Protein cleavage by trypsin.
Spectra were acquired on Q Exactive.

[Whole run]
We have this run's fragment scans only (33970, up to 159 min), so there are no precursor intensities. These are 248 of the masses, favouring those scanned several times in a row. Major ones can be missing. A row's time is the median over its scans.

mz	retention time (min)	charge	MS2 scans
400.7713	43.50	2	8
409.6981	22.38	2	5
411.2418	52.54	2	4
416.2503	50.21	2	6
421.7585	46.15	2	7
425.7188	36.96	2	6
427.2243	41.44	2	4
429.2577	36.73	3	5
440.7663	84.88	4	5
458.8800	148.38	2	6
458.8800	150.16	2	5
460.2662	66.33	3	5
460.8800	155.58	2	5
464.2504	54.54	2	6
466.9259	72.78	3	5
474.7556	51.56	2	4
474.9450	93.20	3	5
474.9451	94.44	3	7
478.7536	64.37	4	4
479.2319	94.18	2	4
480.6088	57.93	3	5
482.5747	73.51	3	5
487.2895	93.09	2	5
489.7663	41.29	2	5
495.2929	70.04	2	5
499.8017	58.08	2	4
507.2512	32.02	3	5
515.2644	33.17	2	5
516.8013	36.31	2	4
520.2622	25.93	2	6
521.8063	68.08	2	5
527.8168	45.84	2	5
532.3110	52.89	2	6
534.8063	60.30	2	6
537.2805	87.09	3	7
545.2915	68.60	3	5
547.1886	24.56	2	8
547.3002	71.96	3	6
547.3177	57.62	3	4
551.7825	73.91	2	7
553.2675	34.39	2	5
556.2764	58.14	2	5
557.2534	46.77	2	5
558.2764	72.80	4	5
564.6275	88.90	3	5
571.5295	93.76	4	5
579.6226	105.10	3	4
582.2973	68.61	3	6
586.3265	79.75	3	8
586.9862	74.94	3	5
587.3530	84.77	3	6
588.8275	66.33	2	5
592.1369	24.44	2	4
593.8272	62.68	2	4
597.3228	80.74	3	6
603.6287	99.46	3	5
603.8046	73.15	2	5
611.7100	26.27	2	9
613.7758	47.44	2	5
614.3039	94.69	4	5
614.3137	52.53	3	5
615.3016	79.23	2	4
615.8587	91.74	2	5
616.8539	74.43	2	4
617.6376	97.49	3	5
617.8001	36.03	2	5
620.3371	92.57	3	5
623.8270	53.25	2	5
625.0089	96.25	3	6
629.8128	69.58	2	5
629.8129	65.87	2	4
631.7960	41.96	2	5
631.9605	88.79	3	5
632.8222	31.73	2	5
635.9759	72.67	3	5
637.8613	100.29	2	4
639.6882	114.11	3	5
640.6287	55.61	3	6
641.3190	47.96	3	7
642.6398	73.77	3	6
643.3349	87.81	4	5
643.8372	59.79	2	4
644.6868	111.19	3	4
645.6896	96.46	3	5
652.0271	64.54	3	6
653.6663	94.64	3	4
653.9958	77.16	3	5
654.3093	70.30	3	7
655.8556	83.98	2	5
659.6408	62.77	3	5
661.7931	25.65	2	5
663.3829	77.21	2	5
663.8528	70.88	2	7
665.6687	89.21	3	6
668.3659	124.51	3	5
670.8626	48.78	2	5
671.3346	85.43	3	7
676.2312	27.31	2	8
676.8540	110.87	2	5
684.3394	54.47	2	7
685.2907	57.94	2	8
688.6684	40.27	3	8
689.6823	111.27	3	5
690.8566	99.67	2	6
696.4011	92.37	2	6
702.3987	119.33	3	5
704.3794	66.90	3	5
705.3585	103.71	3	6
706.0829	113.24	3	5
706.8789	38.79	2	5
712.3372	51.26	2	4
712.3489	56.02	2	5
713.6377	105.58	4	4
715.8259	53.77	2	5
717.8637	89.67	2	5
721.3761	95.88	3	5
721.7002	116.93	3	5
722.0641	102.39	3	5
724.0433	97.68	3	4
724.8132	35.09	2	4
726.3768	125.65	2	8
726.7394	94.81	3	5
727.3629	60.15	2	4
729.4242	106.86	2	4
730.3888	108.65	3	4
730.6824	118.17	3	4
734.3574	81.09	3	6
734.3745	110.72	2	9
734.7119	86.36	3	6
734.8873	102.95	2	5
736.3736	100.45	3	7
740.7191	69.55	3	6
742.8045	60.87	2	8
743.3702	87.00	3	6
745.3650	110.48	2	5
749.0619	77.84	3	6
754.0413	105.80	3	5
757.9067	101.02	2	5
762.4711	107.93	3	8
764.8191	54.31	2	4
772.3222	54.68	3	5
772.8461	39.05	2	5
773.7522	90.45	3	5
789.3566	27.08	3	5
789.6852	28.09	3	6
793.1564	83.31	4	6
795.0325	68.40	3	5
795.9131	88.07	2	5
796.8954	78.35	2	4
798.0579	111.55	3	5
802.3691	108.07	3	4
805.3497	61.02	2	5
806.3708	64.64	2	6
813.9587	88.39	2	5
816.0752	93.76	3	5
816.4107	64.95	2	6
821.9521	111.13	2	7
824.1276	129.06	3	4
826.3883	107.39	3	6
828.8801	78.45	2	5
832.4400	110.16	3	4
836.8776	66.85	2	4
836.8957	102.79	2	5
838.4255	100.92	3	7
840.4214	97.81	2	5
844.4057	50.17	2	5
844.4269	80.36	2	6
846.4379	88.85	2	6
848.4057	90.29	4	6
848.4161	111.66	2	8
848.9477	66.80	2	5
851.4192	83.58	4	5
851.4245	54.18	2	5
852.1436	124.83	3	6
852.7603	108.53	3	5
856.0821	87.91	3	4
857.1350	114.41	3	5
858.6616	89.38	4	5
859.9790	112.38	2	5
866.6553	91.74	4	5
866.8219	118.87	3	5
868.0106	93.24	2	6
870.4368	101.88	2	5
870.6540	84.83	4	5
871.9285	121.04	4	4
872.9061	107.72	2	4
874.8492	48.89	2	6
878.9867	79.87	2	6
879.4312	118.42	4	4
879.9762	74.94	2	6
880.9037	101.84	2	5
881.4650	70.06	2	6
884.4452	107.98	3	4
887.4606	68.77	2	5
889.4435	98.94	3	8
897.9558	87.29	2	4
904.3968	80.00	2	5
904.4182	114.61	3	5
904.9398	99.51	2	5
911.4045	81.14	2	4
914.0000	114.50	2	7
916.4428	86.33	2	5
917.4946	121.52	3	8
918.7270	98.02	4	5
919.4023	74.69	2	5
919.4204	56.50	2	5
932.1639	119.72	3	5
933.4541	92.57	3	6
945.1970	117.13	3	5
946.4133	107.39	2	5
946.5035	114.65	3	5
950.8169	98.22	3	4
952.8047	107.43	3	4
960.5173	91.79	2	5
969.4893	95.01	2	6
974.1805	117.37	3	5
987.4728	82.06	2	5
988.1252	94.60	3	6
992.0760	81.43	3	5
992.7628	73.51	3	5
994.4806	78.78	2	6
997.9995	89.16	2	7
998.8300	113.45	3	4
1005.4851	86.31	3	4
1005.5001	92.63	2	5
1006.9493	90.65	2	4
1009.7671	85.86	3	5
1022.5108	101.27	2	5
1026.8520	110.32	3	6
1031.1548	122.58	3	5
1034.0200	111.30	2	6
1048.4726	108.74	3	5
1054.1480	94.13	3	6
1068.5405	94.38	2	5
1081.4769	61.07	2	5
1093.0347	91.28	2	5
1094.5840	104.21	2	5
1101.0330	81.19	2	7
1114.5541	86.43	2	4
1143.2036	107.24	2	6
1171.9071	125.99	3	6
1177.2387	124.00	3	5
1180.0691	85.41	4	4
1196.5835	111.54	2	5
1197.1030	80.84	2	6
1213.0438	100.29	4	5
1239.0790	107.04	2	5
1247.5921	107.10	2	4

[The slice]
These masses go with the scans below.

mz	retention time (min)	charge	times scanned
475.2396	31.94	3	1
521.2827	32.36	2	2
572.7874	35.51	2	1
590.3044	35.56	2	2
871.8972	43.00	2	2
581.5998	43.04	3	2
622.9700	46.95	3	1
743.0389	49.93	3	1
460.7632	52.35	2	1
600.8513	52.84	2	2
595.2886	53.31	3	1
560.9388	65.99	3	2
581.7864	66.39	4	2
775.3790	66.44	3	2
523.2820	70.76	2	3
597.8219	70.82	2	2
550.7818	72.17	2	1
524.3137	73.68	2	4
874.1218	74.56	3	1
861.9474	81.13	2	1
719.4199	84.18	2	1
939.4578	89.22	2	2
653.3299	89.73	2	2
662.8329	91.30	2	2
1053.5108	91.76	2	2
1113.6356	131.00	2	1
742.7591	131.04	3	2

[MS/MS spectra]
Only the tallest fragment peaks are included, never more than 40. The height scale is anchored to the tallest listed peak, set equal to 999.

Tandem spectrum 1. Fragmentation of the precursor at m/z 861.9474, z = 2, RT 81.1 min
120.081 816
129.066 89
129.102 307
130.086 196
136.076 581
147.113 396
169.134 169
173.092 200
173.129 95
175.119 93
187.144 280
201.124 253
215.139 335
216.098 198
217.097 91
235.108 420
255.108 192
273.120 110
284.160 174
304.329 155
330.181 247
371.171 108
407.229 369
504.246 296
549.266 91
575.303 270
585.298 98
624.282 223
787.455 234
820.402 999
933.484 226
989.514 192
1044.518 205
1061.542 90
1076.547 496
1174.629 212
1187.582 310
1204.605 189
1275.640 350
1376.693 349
Sequences that fit:
* LGTNYLQLPVNCPYK [98%]
Fragment annotation:
147.11  y1
407.23  y3
624.28  y5
820.40  y7
933.48  y8
1061.54  y9
1174.63  y10
549.27  b5
129.10  y1-H2O
130.09  y1-NH3
1044.52  y9-NH3
255.11  int GTN-H2O
273.12  int GTN
136.08  imm(Y)

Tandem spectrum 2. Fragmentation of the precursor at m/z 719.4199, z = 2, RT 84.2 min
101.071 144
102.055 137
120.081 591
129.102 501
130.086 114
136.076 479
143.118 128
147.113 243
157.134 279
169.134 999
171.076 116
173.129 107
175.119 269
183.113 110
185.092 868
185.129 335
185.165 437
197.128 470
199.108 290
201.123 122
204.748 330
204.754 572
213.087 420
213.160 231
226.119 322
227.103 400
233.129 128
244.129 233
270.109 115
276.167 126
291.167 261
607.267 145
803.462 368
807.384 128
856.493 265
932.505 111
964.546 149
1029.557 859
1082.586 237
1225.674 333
Sequences that fit:
* VIPVPELSELSVR [95%]
Fragment annotation:
175.12  y1
803.46  y7
932.51  y8
1029.56  y9
1225.67  y11
213.16  b2
185.17  a2
102.06  imm(E)

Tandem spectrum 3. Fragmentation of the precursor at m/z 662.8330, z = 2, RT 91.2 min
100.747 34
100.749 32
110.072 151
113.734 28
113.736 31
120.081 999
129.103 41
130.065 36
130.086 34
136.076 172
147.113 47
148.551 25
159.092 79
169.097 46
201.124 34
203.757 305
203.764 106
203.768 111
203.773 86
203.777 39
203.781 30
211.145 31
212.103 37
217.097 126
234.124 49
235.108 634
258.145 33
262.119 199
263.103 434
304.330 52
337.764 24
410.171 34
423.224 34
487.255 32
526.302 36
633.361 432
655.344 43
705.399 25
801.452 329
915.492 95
Sequences that fit:
* DFFNPAPLFEK [99%]
Fragment annotation:
147.11  y1
423.22  y3
633.36  y5
801.45  y7
915.49  y8
263.10  b2
410.17  b3
129.10  y1-H2O
130.09  y1-NH3
258.15  y2-H2O
235.11  a2
169.10  int PA
211.15  int PL
212.10  int NP
234.12  int FN-CO
262.12  int FN
487.26  int PLFE
526.30  int PAPLF
655.34  int PAPLFE
120.08  imm(F)

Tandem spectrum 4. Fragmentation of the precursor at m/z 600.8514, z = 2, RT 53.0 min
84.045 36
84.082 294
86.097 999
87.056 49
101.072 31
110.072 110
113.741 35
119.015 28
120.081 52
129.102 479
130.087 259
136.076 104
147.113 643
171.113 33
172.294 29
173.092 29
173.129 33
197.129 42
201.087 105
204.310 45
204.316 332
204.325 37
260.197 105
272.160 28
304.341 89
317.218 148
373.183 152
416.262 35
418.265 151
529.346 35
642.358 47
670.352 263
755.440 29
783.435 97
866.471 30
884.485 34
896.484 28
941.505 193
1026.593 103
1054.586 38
Sequences that fit:
* RTDSPLLTGLK [99%]
Fragment annotation:
147.11  y1
260.20  y2
317.22  y3
418.27  y4
373.18  b3
670.35  b6
783.44  b7
884.49  b8
941.51  b9
1054.59  b10
129.10  y1-H2O
130.09  y1-NH3
866.47  b8-H2O
642.36  a6
755.44  a7
1026.59  a10
171.11  int GL
272.16  int LTG
84.08  imm(K-NH3)
86.10  imm(L/I)

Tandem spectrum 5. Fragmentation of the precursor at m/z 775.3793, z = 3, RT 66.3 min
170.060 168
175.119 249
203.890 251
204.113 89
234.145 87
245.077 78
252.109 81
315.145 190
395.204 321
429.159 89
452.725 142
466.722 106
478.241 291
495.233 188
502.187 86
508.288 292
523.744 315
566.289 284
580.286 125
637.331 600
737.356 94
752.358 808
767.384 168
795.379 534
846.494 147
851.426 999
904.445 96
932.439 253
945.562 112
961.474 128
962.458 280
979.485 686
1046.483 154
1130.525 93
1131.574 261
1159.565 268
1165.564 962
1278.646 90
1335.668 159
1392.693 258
Sequences that fit:
* GTYRPGYHGGIWQVDEIGYR [99%]
Fragment annotation:
175.12  y1
395.20  y3
508.29  y4
637.33  y5
752.36  y6
851.43  y7
979.49  y8
1165.56  y9
1278.65  y10
1335.67  y11
1392.69  y12
478.24  b4
795.38  b7
932.44  b8
466.72  b8++
495.23  b9++
1046.48  b10
523.74  b10++
1159.57  b11
580.29  b11++
737.36  b13++
961.47  y8-H2O
962.46  y8-NH3
767.38  a7
904.45  a8
1131.57  a11
245.08  int DE
252.11  int HGG
315.15  int WQ

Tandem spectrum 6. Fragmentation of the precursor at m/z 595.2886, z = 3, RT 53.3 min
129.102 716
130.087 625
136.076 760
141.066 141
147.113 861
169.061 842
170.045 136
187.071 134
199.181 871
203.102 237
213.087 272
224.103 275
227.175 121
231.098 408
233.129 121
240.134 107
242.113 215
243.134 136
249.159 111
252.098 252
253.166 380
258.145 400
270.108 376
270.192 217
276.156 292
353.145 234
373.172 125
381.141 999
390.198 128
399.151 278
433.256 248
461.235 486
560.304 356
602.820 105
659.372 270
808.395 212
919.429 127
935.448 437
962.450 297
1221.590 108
Sequences that fit:
* EGTEYLRPYDVANEK [99%]
Fragment annotation:
147.11  y1
276.16  y2
390.20  y3
461.24  y4
560.30  y5
935.45  y8
602.82  y10++
187.07  b2
129.10  y1-H2O
130.09  y1-NH3
258.15  y2-H2O
373.17  y3-NH3
169.06  b2-H2O
270.11  b3-H2O
399.15  b4-H2O
203.10  int TE-CO
213.09  int TE-H2O
231.10  int TE
270.19  int LR
433.26  int YLR
136.08  imm(Y)

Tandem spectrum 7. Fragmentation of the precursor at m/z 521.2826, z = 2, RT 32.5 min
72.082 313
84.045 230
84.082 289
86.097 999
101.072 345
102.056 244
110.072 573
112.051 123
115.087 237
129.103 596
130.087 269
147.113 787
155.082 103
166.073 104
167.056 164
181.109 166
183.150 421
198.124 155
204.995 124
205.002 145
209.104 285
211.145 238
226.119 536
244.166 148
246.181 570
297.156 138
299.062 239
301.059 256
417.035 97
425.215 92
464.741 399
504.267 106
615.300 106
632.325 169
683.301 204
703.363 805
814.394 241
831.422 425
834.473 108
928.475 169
Sequences that fit:
* LPQAQEEVK [99%]
Fragment annotation:
147.11  y1
246.18  y2
504.27  y4
632.33  y5
703.36  y6
831.42  y7
928.48  y8
464.74  y8++
211.15  b2
129.10  y1-H2O
130.09  y1-NH3
615.30  y5-NH3
814.39  y7-NH3
183.15  a2
198.12  int PQ-CO
226.12  int PQ
297.16  int PQA
425.22  int PQAQ
683.30  int PQAQEE
72.08  imm(V)
84.05  imm(E-H2O)
84.08  imm(K-NH3)
86.10  imm(L/I)
101.07  imm(Q)
102.06  imm(E)

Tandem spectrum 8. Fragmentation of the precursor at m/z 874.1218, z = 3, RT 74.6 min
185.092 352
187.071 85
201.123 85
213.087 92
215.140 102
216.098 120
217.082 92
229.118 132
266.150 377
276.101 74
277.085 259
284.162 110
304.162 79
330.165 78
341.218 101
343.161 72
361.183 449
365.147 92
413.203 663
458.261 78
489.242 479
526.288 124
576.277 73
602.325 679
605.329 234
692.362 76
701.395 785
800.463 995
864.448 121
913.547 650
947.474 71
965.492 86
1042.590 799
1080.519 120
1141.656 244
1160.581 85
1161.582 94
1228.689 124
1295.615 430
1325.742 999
Sequences that fit:
* KTEVFSTATDSQPSVEIVVLQGER [99%]
Fragment annotation:
304.16  y2
361.18  y3
489.24  y4
602.33  y5
701.40  y6
800.46  y7
913.55  y8
1042.59  y9
1141.66  y10
1228.69  y11
1325.74  y12
458.26  b4
605.33  b5
692.36  b6
864.45  b8
965.49  b9
1080.52  b10
1295.62  b12
947.47  b9-H2O
185.09  int PS
187.07  int GE
201.12  int EV-CO
216.10  int SQ
217.08  int TD
229.12  int EV
266.15  int PSV-H2O
284.16  int PSV
330.17  int TEV
341.22  int VLQ
413.20  int PSVE
526.29  int PSVEI

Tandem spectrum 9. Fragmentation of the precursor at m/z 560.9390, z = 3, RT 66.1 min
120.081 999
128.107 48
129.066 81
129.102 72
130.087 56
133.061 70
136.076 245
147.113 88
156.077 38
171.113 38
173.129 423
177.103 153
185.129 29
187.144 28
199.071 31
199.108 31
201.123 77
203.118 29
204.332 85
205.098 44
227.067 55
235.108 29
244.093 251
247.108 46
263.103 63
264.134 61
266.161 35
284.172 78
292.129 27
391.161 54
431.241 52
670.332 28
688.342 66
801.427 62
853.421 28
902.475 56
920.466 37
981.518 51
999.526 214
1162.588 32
Sequences that fit:
* AGFDQYPTLEQFHK [98%]
Fragment annotation:
147.11  y1
284.17  y2
431.24  y3
688.34  y5
801.43  y6
902.48  y7
999.53  y8
1162.59  y9
129.07  b2
391.16  b4
129.10  y1-H2O
130.09  y1-NH3
266.16  y2-H2O
670.33  y5-H2O
981.52  y8-H2O
171.11  int PT-CO
177.10  int GF-CO
199.11  int PT
205.10  int GF
235.11  int FD-CO
244.09  int DQ
263.10  int FD
264.13  int QY-CO
292.13  int QY
120.08  imm(F)
136.08  imm(Y)

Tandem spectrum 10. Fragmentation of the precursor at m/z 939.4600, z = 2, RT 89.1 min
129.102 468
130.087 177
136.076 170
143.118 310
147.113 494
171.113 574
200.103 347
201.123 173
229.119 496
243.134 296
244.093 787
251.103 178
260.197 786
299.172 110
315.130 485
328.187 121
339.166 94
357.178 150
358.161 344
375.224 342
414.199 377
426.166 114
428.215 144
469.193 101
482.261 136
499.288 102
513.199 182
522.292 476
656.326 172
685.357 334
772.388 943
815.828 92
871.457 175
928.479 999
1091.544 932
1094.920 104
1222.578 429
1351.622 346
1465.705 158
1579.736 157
Sequences that fit:
* VAQDLEMYGVSYFDIK [90%]
Fragment annotation:
147.11  y1
260.20  y2
375.22  y3
522.29  y4
685.36  y5
772.39  y6
871.46  y7
928.48  y8
1091.54  y9
1222.58  y10
1351.62  y11
1579.74  y13
171.11  b2
299.17  b3
414.20  b4
656.33  b6
129.10  y1-H2O
130.09  y1-NH3
143.12  a2
200.10  int AQ
201.12  int DL-CO
229.12  int DL
243.13  int LE
244.09  int QD
251.10  int SY
315.13  int AQD
357.18  int QDL
358.16  int DLE
426.17  int YFD
428.22  int AQDL
513.20  int SYFD
136.08  imm(Y)

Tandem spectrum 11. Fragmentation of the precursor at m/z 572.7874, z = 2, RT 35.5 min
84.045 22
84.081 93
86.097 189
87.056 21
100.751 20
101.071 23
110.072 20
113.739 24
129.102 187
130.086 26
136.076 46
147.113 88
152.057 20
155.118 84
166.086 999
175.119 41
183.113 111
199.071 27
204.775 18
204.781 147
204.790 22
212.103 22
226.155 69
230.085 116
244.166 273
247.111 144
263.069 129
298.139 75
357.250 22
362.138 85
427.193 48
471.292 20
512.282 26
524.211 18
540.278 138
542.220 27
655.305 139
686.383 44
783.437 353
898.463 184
Sequences that fit: not identified

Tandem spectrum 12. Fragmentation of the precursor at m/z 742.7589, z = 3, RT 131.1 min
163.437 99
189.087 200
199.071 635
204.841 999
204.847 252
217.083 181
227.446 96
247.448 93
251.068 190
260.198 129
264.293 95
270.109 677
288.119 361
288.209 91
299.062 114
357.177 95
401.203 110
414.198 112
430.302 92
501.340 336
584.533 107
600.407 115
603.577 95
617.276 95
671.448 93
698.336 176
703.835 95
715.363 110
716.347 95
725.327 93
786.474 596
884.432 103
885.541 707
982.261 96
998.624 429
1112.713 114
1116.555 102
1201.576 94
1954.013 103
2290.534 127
Sequences that fit:
* DTALDTVITNALIVDAVAGIIK [99%]
Fragment annotation:
260.20  y2
430.30  y4
501.34  y5
600.41  y6
671.45  y7
786.47  y8
885.54  y9
998.62  y10
217.08  b2
288.12  b3
401.20  b4
617.28  b6
716.35  b7
199.07  b2-H2O
270.11  b3-H2O
698.34  b7-H2O
189.09  a2
357.18  int DAVA

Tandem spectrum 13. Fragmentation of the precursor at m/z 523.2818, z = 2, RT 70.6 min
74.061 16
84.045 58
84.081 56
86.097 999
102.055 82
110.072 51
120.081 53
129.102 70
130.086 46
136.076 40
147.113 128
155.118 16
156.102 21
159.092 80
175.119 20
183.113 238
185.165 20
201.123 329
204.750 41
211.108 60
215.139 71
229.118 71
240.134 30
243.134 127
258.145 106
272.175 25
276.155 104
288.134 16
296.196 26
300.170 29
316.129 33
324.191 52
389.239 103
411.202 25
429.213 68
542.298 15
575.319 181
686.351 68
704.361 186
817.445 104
Sequences that fit:
* EVIEWLEK [99%]
Fragment annotation:
147.11  y1
276.16  y2
389.24  y3
575.32  y4
704.36  y5
817.45  y6
229.12  b2
129.10  y1-H2O
130.09  y1-NH3
258.15  y2-H2O
686.35  y5-H2O
211.11  b2-H2O
324.19  b3-H2O
102.06  a1
201.12  a2
215.14  int IE-CO
243.13  int IE
272.18  int WL-CO
288.13  int EW-CO
300.17  int WL
316.13  int EW
411.20  int IEW-H2O
429.21  int IEW
542.30  int IEWL
84.05  imm(E-H2O)
84.08  imm(K-NH3)
86.10  imm(L/I)
159.09  imm(W)

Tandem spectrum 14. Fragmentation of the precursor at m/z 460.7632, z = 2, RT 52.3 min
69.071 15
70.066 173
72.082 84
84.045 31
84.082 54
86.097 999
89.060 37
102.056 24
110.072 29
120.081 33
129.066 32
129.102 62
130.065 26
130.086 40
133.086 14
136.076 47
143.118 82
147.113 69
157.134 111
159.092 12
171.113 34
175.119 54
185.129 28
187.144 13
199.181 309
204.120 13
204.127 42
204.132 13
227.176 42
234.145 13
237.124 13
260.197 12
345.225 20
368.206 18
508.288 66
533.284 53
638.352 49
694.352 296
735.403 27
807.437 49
Sequences that fit:
* IIGEYGLR [75%]
Fragment annotation:
175.12  y1
345.23  y3
508.29  y4
694.35  y6
807.44  y7
227.18  b2
199.18  a2
143.12  int IG-CO
171.11  int IG
84.05  imm(E-H2O)
86.10  imm(L/I)
102.06  imm(E)
136.08  imm(Y)

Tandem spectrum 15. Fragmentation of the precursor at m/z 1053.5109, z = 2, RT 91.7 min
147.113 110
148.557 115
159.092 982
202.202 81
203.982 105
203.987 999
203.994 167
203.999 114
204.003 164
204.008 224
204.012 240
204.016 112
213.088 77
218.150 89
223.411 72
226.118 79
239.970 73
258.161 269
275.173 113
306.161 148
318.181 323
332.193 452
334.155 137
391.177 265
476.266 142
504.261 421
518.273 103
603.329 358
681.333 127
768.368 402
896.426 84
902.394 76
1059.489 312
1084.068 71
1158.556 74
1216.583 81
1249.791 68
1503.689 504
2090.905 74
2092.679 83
Sequences that fit:
* LGFWVSSNGVYQSYWGGAK [99%]
Fragment annotation:
147.11  y1
218.15  y2
275.17  y3
332.19  y4
518.27  y5
681.33  y6
768.37  y7
896.43  y8
1059.49  y9
1158.56  y10
1503.69  y14
318.18  b3
504.26  b4
603.33  b5
476.27  a4
306.16  int FW-CO
334.16  int FW
391.18  int GFW
159.09  imm(W)

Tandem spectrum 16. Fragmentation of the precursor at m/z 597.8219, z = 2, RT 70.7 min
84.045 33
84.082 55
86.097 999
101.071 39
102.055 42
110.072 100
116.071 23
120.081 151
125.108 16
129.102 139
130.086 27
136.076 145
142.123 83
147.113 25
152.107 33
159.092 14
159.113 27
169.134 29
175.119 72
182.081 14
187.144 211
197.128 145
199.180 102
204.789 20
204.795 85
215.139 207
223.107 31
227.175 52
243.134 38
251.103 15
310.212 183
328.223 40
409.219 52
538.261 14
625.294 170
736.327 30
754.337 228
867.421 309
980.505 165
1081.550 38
Sequences that fit:
* LTILESEFSR [99%]
Fragment annotation:
175.12  y1
409.22  y3
538.26  y4
625.29  y5
754.34  y6
867.42  y7
980.51  y8
1081.55  y9
215.14  b2
328.22  b3
736.33  y6-H2O
197.13  b2-H2O
310.21  b3-H2O
187.14  a2
199.18  int IL-CO
227.18  int IL
243.13  int LE
84.05  imm(E-H2O)
86.10  imm(L/I)
102.06  imm(E)
120.08  imm(F)

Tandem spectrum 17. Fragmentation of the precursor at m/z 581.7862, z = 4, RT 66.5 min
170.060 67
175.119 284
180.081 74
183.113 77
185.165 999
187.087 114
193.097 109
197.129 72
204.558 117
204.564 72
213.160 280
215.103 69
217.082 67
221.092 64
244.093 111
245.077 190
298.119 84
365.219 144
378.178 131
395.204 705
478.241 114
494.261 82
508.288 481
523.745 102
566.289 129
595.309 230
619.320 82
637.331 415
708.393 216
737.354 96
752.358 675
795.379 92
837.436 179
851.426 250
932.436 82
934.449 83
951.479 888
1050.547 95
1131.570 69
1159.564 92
Same neutral mass as scan 5, at another charge and at about the same time. Shared peaks include that scan's b11, b13++, y1, y3, y4, y5, y6 and y7.
Sequences that fit:
* GTYRPGYHGGIWQVDEIGYR [99%]
Fragment annotation:
175.12  y1
395.20  y3
508.29  y4
637.33  y5
752.36  y6
851.43  y7
478.24  b4
795.38  b7
932.44  b8
523.75  b10++
1159.56  b11
737.35  b13++
378.18  y3-NH3
619.32  y5-H2O
1131.57  a11
193.10  int GY-CO
215.10  int VD
217.08  int DE-CO
221.09  int GY
245.08  int DE

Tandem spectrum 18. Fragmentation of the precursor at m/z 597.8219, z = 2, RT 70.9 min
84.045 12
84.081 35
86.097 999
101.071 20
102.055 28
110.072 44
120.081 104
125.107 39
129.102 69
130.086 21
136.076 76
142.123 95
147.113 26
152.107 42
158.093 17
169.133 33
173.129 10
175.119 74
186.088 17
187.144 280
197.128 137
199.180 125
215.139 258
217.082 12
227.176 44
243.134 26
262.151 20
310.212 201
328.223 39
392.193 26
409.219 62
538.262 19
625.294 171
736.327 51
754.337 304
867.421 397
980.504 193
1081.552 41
Same precursor as scan 16 and at about the same time. The peaks in common include that scan's y1, y3, y4, y5, y6, y7, y8 and y9.
Sequences that fit:
* LTILESEFSR [99%]
Fragment annotation:
175.12  y1
262.15  y2
409.22  y3
538.26  y4
625.29  y5
754.34  y6
867.42  y7
980.50  y8
1081.55  y9
215.14  b2
328.22  b3
158.09  y1-NH3
392.19  y3-NH3
736.33  y6-H2O
197.13  b2-H2O
310.21  b3-H2O
187.14  a2
199.18  int IL-CO
217.08  int ES
227.18  int IL
243.13  int LE
84.05  imm(E-H2O)
86.10  imm(L/I)
102.06  imm(E)
120.08  imm(F)

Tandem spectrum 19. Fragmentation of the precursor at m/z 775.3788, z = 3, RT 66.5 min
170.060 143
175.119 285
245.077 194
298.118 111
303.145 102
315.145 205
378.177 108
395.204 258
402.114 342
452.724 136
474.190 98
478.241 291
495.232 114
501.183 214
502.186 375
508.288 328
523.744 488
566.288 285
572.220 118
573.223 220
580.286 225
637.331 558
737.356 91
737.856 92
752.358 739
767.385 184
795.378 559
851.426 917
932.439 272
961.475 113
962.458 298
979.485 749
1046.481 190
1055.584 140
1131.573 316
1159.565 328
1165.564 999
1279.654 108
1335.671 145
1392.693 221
The same neutral mass as scan 17, at another charge and at about the same time. Recurring here: that scan's b11, b13++, y1, y3, y4, y5, y6 and y7.
Sequences that fit:
* GTYRPGYHGGIWQVDEIGYR [99%]
Fragment annotation:
175.12  y1
395.20  y3
508.29  y4
637.33  y5
752.36  y6
851.43  y7
979.49  y8
1165.56  y9
1335.67  y11
1392.69  y12
478.24  b4
795.38  b7
932.44  b8
495.23  b9++
1046.48  b10
523.74  b10++
1159.57  b11
580.29  b11++
737.36  b13++
378.18  y3-NH3
961.48  y8-H2O
962.46  y8-NH3
767.39  a7
1131.57  a11
245.08  int DE
315.15  int WQ
737.86  b13++ isotope

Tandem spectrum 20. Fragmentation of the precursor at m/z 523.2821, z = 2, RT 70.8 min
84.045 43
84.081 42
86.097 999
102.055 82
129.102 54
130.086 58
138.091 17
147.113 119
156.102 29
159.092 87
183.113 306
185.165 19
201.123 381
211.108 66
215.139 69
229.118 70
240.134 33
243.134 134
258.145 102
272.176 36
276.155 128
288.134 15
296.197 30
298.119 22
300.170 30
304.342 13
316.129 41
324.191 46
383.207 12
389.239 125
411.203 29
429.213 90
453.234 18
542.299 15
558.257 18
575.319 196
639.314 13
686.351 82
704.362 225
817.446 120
The same precursor as scan 13 and at about the same time. Shared peaks include that scan's b2, y1, y2, y3, y4, y5 and y6.
Sequences that fit:
* EVIEWLEK [99%]
Fragment annotation:
147.11  y1
276.16  y2
389.24  y3
575.32  y4
704.36  y5
817.45  y6
229.12  b2
129.10  y1-H2O
130.09  y1-NH3
258.15  y2-H2O
686.35  y5-H2O
211.11  b2-H2O
324.19  b3-H2O
453.23  b4-H2O
639.31  b5-H2O
102.06  a1
201.12  a2
215.14  int IE-CO
243.13  int IE
272.18  int WL-CO
288.13  int EW-CO
298.12  int EW-H2O
300.17  int WL
316.13  int EW
411.20  int IEW-H2O
429.21  int IEW
542.30  int IEWL
558.26  int EWLE
84.05  imm(E-H2O)
84.08  imm(K-NH3)
86.10  imm(L/I)
159.09  imm(W)

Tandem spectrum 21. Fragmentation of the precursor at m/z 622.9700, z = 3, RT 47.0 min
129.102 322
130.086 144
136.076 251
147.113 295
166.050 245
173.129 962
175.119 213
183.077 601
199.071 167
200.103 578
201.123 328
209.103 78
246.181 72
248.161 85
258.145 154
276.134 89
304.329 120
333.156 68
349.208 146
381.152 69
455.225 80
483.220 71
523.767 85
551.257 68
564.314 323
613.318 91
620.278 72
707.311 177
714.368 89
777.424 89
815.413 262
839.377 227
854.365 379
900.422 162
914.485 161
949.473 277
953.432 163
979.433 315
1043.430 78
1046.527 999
Sequences that fit:
* HAGDLGSSEVVTTTYTTK [90%]
Fragment annotation:
147.11  y1
248.16  y2
349.21  y3
613.32  y5
714.37  y6
815.41  y7
914.49  y8
209.10  b2
381.15  b4
551.26  b6
276.13  b6++
854.37  b9
953.43  b10
129.10  y1-H2O
130.09  y1-NH3
620.28  b7-H2O
707.31  b8-H2O
258.15  int LGS
136.08  imm(Y)

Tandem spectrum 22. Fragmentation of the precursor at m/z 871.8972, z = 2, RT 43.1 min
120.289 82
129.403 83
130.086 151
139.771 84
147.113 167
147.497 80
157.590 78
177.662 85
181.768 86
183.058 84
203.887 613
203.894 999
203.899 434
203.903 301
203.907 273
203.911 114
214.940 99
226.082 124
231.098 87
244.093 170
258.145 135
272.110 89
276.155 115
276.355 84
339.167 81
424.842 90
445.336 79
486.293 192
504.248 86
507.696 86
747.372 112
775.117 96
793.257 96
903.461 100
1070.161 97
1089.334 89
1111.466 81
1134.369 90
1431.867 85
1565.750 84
Sequences that fit:
* ENIC(cam)EGHGVTC(cam)PLEK [90%]
Fragment annotation:
147.11  y1
276.16  y2
486.29  y4
747.37  y6
903.46  y8
244.09  b2
130.09  y1-NH3
258.15  y2-H2O
226.08  b2-H2O
339.17  b3-H2O

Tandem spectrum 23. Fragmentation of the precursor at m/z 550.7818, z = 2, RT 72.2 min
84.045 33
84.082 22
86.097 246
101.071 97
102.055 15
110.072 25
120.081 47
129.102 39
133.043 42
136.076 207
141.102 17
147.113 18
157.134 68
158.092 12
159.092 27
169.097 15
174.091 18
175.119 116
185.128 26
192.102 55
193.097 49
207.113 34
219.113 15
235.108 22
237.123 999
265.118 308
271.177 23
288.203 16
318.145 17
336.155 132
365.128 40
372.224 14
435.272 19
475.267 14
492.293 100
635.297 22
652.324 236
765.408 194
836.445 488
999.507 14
Sequences that fit:
* TYALC(cam)GFIR [99%]
Fragment annotation:
175.12  y1
288.20  y2
435.27  y3
492.29  y4
652.32  y5
765.41  y6
836.45  y7
999.51  y8
265.12  b2
336.16  b3
158.09  y1-NH3
271.18  y2-NH3
475.27  y4-NH3
635.30  y5-NH3
318.15  b3-H2O
237.12  a2
157.13  int AL-CO
185.13  int AL
207.11  int YA-CO
235.11  int YA
365.13  int C(cam)GF
86.10  imm(L/I)
120.08  imm(F)
133.04  imm(C(cam))
136.08  imm(Y)

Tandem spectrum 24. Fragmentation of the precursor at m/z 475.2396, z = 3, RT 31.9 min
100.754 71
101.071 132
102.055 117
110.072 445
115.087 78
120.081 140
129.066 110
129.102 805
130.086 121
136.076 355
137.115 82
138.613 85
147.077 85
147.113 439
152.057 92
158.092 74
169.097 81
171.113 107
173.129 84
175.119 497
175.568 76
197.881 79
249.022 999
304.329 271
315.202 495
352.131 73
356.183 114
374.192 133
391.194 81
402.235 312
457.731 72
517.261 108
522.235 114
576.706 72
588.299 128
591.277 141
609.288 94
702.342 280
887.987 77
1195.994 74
Sequences that fit:
* KYETSINADSPAK [99%]
Fragment annotation:
147.11  y1
315.20  y3
402.24  y4
517.26  y5
588.30  y6
702.34  y7
609.29  b5
129.10  y1-H2O
130.09  y1-NH3
591.28  b5-H2O
102.06  imm(E)
136.08  imm(Y)

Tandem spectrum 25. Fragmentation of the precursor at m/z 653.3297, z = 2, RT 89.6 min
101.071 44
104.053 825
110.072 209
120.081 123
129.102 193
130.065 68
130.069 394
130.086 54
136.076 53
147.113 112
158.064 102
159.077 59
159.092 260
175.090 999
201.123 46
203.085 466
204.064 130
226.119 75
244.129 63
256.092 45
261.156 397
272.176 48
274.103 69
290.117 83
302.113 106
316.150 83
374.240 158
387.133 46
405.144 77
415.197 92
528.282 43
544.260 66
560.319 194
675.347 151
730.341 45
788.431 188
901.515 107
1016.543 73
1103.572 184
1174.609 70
Sequences that fit:
* MASDLLDWINK [99%]
Fragment annotation:
147.11  y1
261.16  y2
374.24  y3
560.32  y4
675.35  y5
788.43  y6
901.52  y7
1016.54  y8
1103.57  y9
1174.61  y10
203.09  b2
290.12  b3
405.14  b4
129.10  y1-H2O
130.09  y1-NH3
244.13  y2-NH3
387.13  b4-H2O
175.09  a2
159.08  int AS
256.09  int ASD-H2O
274.10  int ASD
302.11  int DW
316.15  int SDL
415.20  int LDW
528.28  int LLDW
104.05  imm(M)
159.09  imm(W)

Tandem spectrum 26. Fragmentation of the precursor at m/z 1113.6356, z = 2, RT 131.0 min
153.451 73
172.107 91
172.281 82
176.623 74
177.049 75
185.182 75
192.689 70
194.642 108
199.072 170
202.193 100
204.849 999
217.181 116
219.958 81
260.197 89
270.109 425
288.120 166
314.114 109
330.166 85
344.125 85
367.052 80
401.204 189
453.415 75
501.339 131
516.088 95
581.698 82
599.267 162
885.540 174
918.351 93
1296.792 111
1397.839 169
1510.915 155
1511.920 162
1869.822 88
Same neutral mass as scan 12, in a different charge state and at about the same time. Shared peaks include scan 12's b3, b4, y2, y5 and y9.
Sequences that fit:
* DTALDTVITNALIVDAVAGIIK [90%]
Fragment annotation:
260.20  y2
501.34  y5
885.54  y9
1296.79  y13
1397.84  y14
1510.92  y15
288.12  b3
401.20  b4
199.07  b2-H2O
270.11  b3-H2O
599.27  b6-H2O
330.17  int LDT
1511.92  y15 isotope

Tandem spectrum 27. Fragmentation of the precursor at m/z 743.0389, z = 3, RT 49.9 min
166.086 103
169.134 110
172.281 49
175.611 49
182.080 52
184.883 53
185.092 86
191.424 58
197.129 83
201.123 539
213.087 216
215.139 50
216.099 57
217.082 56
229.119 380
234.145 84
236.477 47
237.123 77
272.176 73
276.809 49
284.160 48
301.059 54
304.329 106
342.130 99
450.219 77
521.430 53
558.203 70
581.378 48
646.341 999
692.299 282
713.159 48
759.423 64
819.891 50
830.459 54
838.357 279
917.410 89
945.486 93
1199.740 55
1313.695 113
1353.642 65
Sequences that fit:
* VEPDESEKPVATDALPVSESK [90%]
Fragment annotation:
234.15  y2
450.22  y4
646.34  y6
759.42  y7
830.46  y8
945.49  y9
1313.70  y13
229.12  b2
201.12  a2
169.13  int PV-CO
185.09  int PD-CO
197.13  int PV
213.09  int PD
217.08  int ES
284.16  int PVS
342.13  int EPD
558.20  int PDESE

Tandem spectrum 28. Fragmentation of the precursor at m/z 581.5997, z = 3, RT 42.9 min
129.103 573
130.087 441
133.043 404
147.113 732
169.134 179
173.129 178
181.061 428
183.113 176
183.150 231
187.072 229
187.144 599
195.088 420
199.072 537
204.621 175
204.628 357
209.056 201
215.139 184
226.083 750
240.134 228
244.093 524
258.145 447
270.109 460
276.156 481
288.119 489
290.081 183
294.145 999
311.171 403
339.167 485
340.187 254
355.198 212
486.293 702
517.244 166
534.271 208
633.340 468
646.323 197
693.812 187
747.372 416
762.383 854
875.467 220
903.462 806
The same neutral mass as scan 22, at another charge and at about the same time. The peaks in common include scan 22's b2, y1, y2, y4, y6 and y8.
Sequences that fit:
* ENIC(cam)EGHGVTC(cam)PLEK [99%]
Fragment annotation:
147.11  y1
276.16  y2
486.29  y4
646.32  y5
747.37  y6
903.46  y8
693.81  y12++
244.09  b2
129.10  y1-H2O
130.09  y1-NH3
258.15  y2-H2O
226.08  b2-H2O
339.17  b3-H2O
340.19  int PLE
133.04  imm(C(cam))

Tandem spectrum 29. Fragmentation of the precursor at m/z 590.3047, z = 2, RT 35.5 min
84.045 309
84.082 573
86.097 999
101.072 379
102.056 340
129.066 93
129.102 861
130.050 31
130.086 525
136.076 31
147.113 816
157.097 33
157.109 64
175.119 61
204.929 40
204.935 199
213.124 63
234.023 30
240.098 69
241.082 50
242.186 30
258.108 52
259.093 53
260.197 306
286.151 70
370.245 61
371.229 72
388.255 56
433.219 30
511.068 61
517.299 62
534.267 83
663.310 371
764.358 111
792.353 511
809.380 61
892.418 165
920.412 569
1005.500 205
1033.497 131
Sequences that fit:
* REFTEEQLK [99%]
Fragment annotation:
147.11  y1
260.20  y2
388.26  y3
517.30  y4
286.15  b2
433.22  b3
534.27  b4
663.31  b5
792.35  b6
920.41  b7
1033.50  b8
129.10  y1-H2O
130.09  y1-NH3
242.19  y2-H2O
370.25  y3-H2O
371.23  y3-NH3
764.36  a6
892.42  a7
1005.50  a8
240.10  int EQ-H2O
241.08  int EE-H2O
258.11  int EQ
259.09  int EE
84.05  imm(E-H2O)
84.08  imm(K-NH3)
86.10  imm(L/I)
101.07  imm(Q)
102.06  imm(E)

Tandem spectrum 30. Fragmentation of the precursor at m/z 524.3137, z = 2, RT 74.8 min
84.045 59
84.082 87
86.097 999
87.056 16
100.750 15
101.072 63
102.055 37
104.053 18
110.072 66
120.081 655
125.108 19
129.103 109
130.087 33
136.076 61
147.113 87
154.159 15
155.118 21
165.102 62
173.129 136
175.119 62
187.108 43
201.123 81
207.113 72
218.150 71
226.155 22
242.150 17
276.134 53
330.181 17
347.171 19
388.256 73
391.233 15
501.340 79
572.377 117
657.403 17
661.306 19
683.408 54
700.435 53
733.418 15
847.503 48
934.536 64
Sequences that fit:
* LSFQALGLAK [99%]
Fragment annotation:
147.11  y1
218.15  y2
388.26  y4
501.34  y5
572.38  y6
700.44  y7
847.50  y8
934.54  y9
201.12  b2
129.10  y1-H2O
130.09  y1-NH3
683.41  y7-NH3
330.18  b3-H2O
173.13  a2
242.15  int ALG
276.13  int FQ
347.17  int FQA
84.05  imm(Q-NH3)
84.08  imm(K-NH3)
86.10  imm(L/I)
101.07  imm(Q)
120.08  imm(F)

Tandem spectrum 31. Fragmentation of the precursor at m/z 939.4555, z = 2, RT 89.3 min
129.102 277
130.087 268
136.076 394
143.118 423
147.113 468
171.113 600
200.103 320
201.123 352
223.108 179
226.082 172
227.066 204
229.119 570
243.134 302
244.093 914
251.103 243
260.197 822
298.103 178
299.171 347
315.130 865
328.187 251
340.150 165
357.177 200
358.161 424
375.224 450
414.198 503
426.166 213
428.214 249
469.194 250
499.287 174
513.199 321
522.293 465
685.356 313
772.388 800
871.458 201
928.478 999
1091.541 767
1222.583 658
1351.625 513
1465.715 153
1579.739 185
Same precursor as scan 10 and at about the same time. Shared peaks include that scan's y5, y6, y7, y8, y9, y10, y11 and y13.
Sequences that fit:
* VAQDLEMYGVSYFDIK [99%]
Fragment annotation:
147.11  y1
260.20  y2
375.22  y3
522.29  y4
685.36  y5
772.39  y6
871.46  y7
928.48  y8
1091.54  y9
1222.58  y10
1351.63  y11
1579.74  y13
171.11  b2
299.17  b3
414.20  b4
129.10  y1-H2O
130.09  y1-NH3
143.12  a2
200.10  int AQ
201.12  int DL-CO
223.11  int SY-CO
229.12  int DL
243.13  int LE
244.09  int QD
251.10  int SY
315.13  int AQD
340.15  int DLE-H2O
357.18  int QDL
358.16  int DLE
426.17  int YFD
428.21  int AQDL
513.20  int SYFD
136.08  imm(Y)

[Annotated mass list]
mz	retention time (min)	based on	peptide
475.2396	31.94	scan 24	KYETSINADSPAK
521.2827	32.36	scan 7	LPQAQEEVK
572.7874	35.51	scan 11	not assigned
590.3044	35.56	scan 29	REFTEEQLK
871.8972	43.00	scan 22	ENIC(cam)EGHGVTC(cam)PLEK
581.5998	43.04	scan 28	ENIC(cam)EGHGVTC(cam)PLEK
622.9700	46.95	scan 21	HAGDLGSSEVVTTTYTTK
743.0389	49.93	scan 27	VEPDESEKPVATDALPVSESK
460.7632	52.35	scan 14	IIGEYGLR (uncertain)
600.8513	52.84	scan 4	RTDSPLLTGLK
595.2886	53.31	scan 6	EGTEYLRPYDVANEK
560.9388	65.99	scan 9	AGFDQYPTLEQFHK
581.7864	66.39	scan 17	GTYRPGYHGGIWQVDEIGYR
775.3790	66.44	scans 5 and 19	GTYRPGYHGGIWQVDEIGYR
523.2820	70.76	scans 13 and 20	EVIEWLEK
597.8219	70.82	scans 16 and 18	LTILESEFSR
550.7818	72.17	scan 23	TYALC(cam)GFIR
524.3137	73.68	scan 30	LSFQALGLAK
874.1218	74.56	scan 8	KTEVFSTATDSQPSVEIVVLQGER
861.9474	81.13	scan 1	LGTNYLQLPVNCPYK
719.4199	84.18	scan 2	VIPVPELSELSVR
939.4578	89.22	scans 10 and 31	VAQDLEMYGVSYFDIK
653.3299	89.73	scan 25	MASDLLDWINK
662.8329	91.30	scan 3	DFFNPAPLFEK
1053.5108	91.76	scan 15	LGFWVSSNGVYQSYWGGAK
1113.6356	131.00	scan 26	DTALDTVITNALIVDAVAGIIK
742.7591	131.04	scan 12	DTALDTVITNALIVDAVAGIIK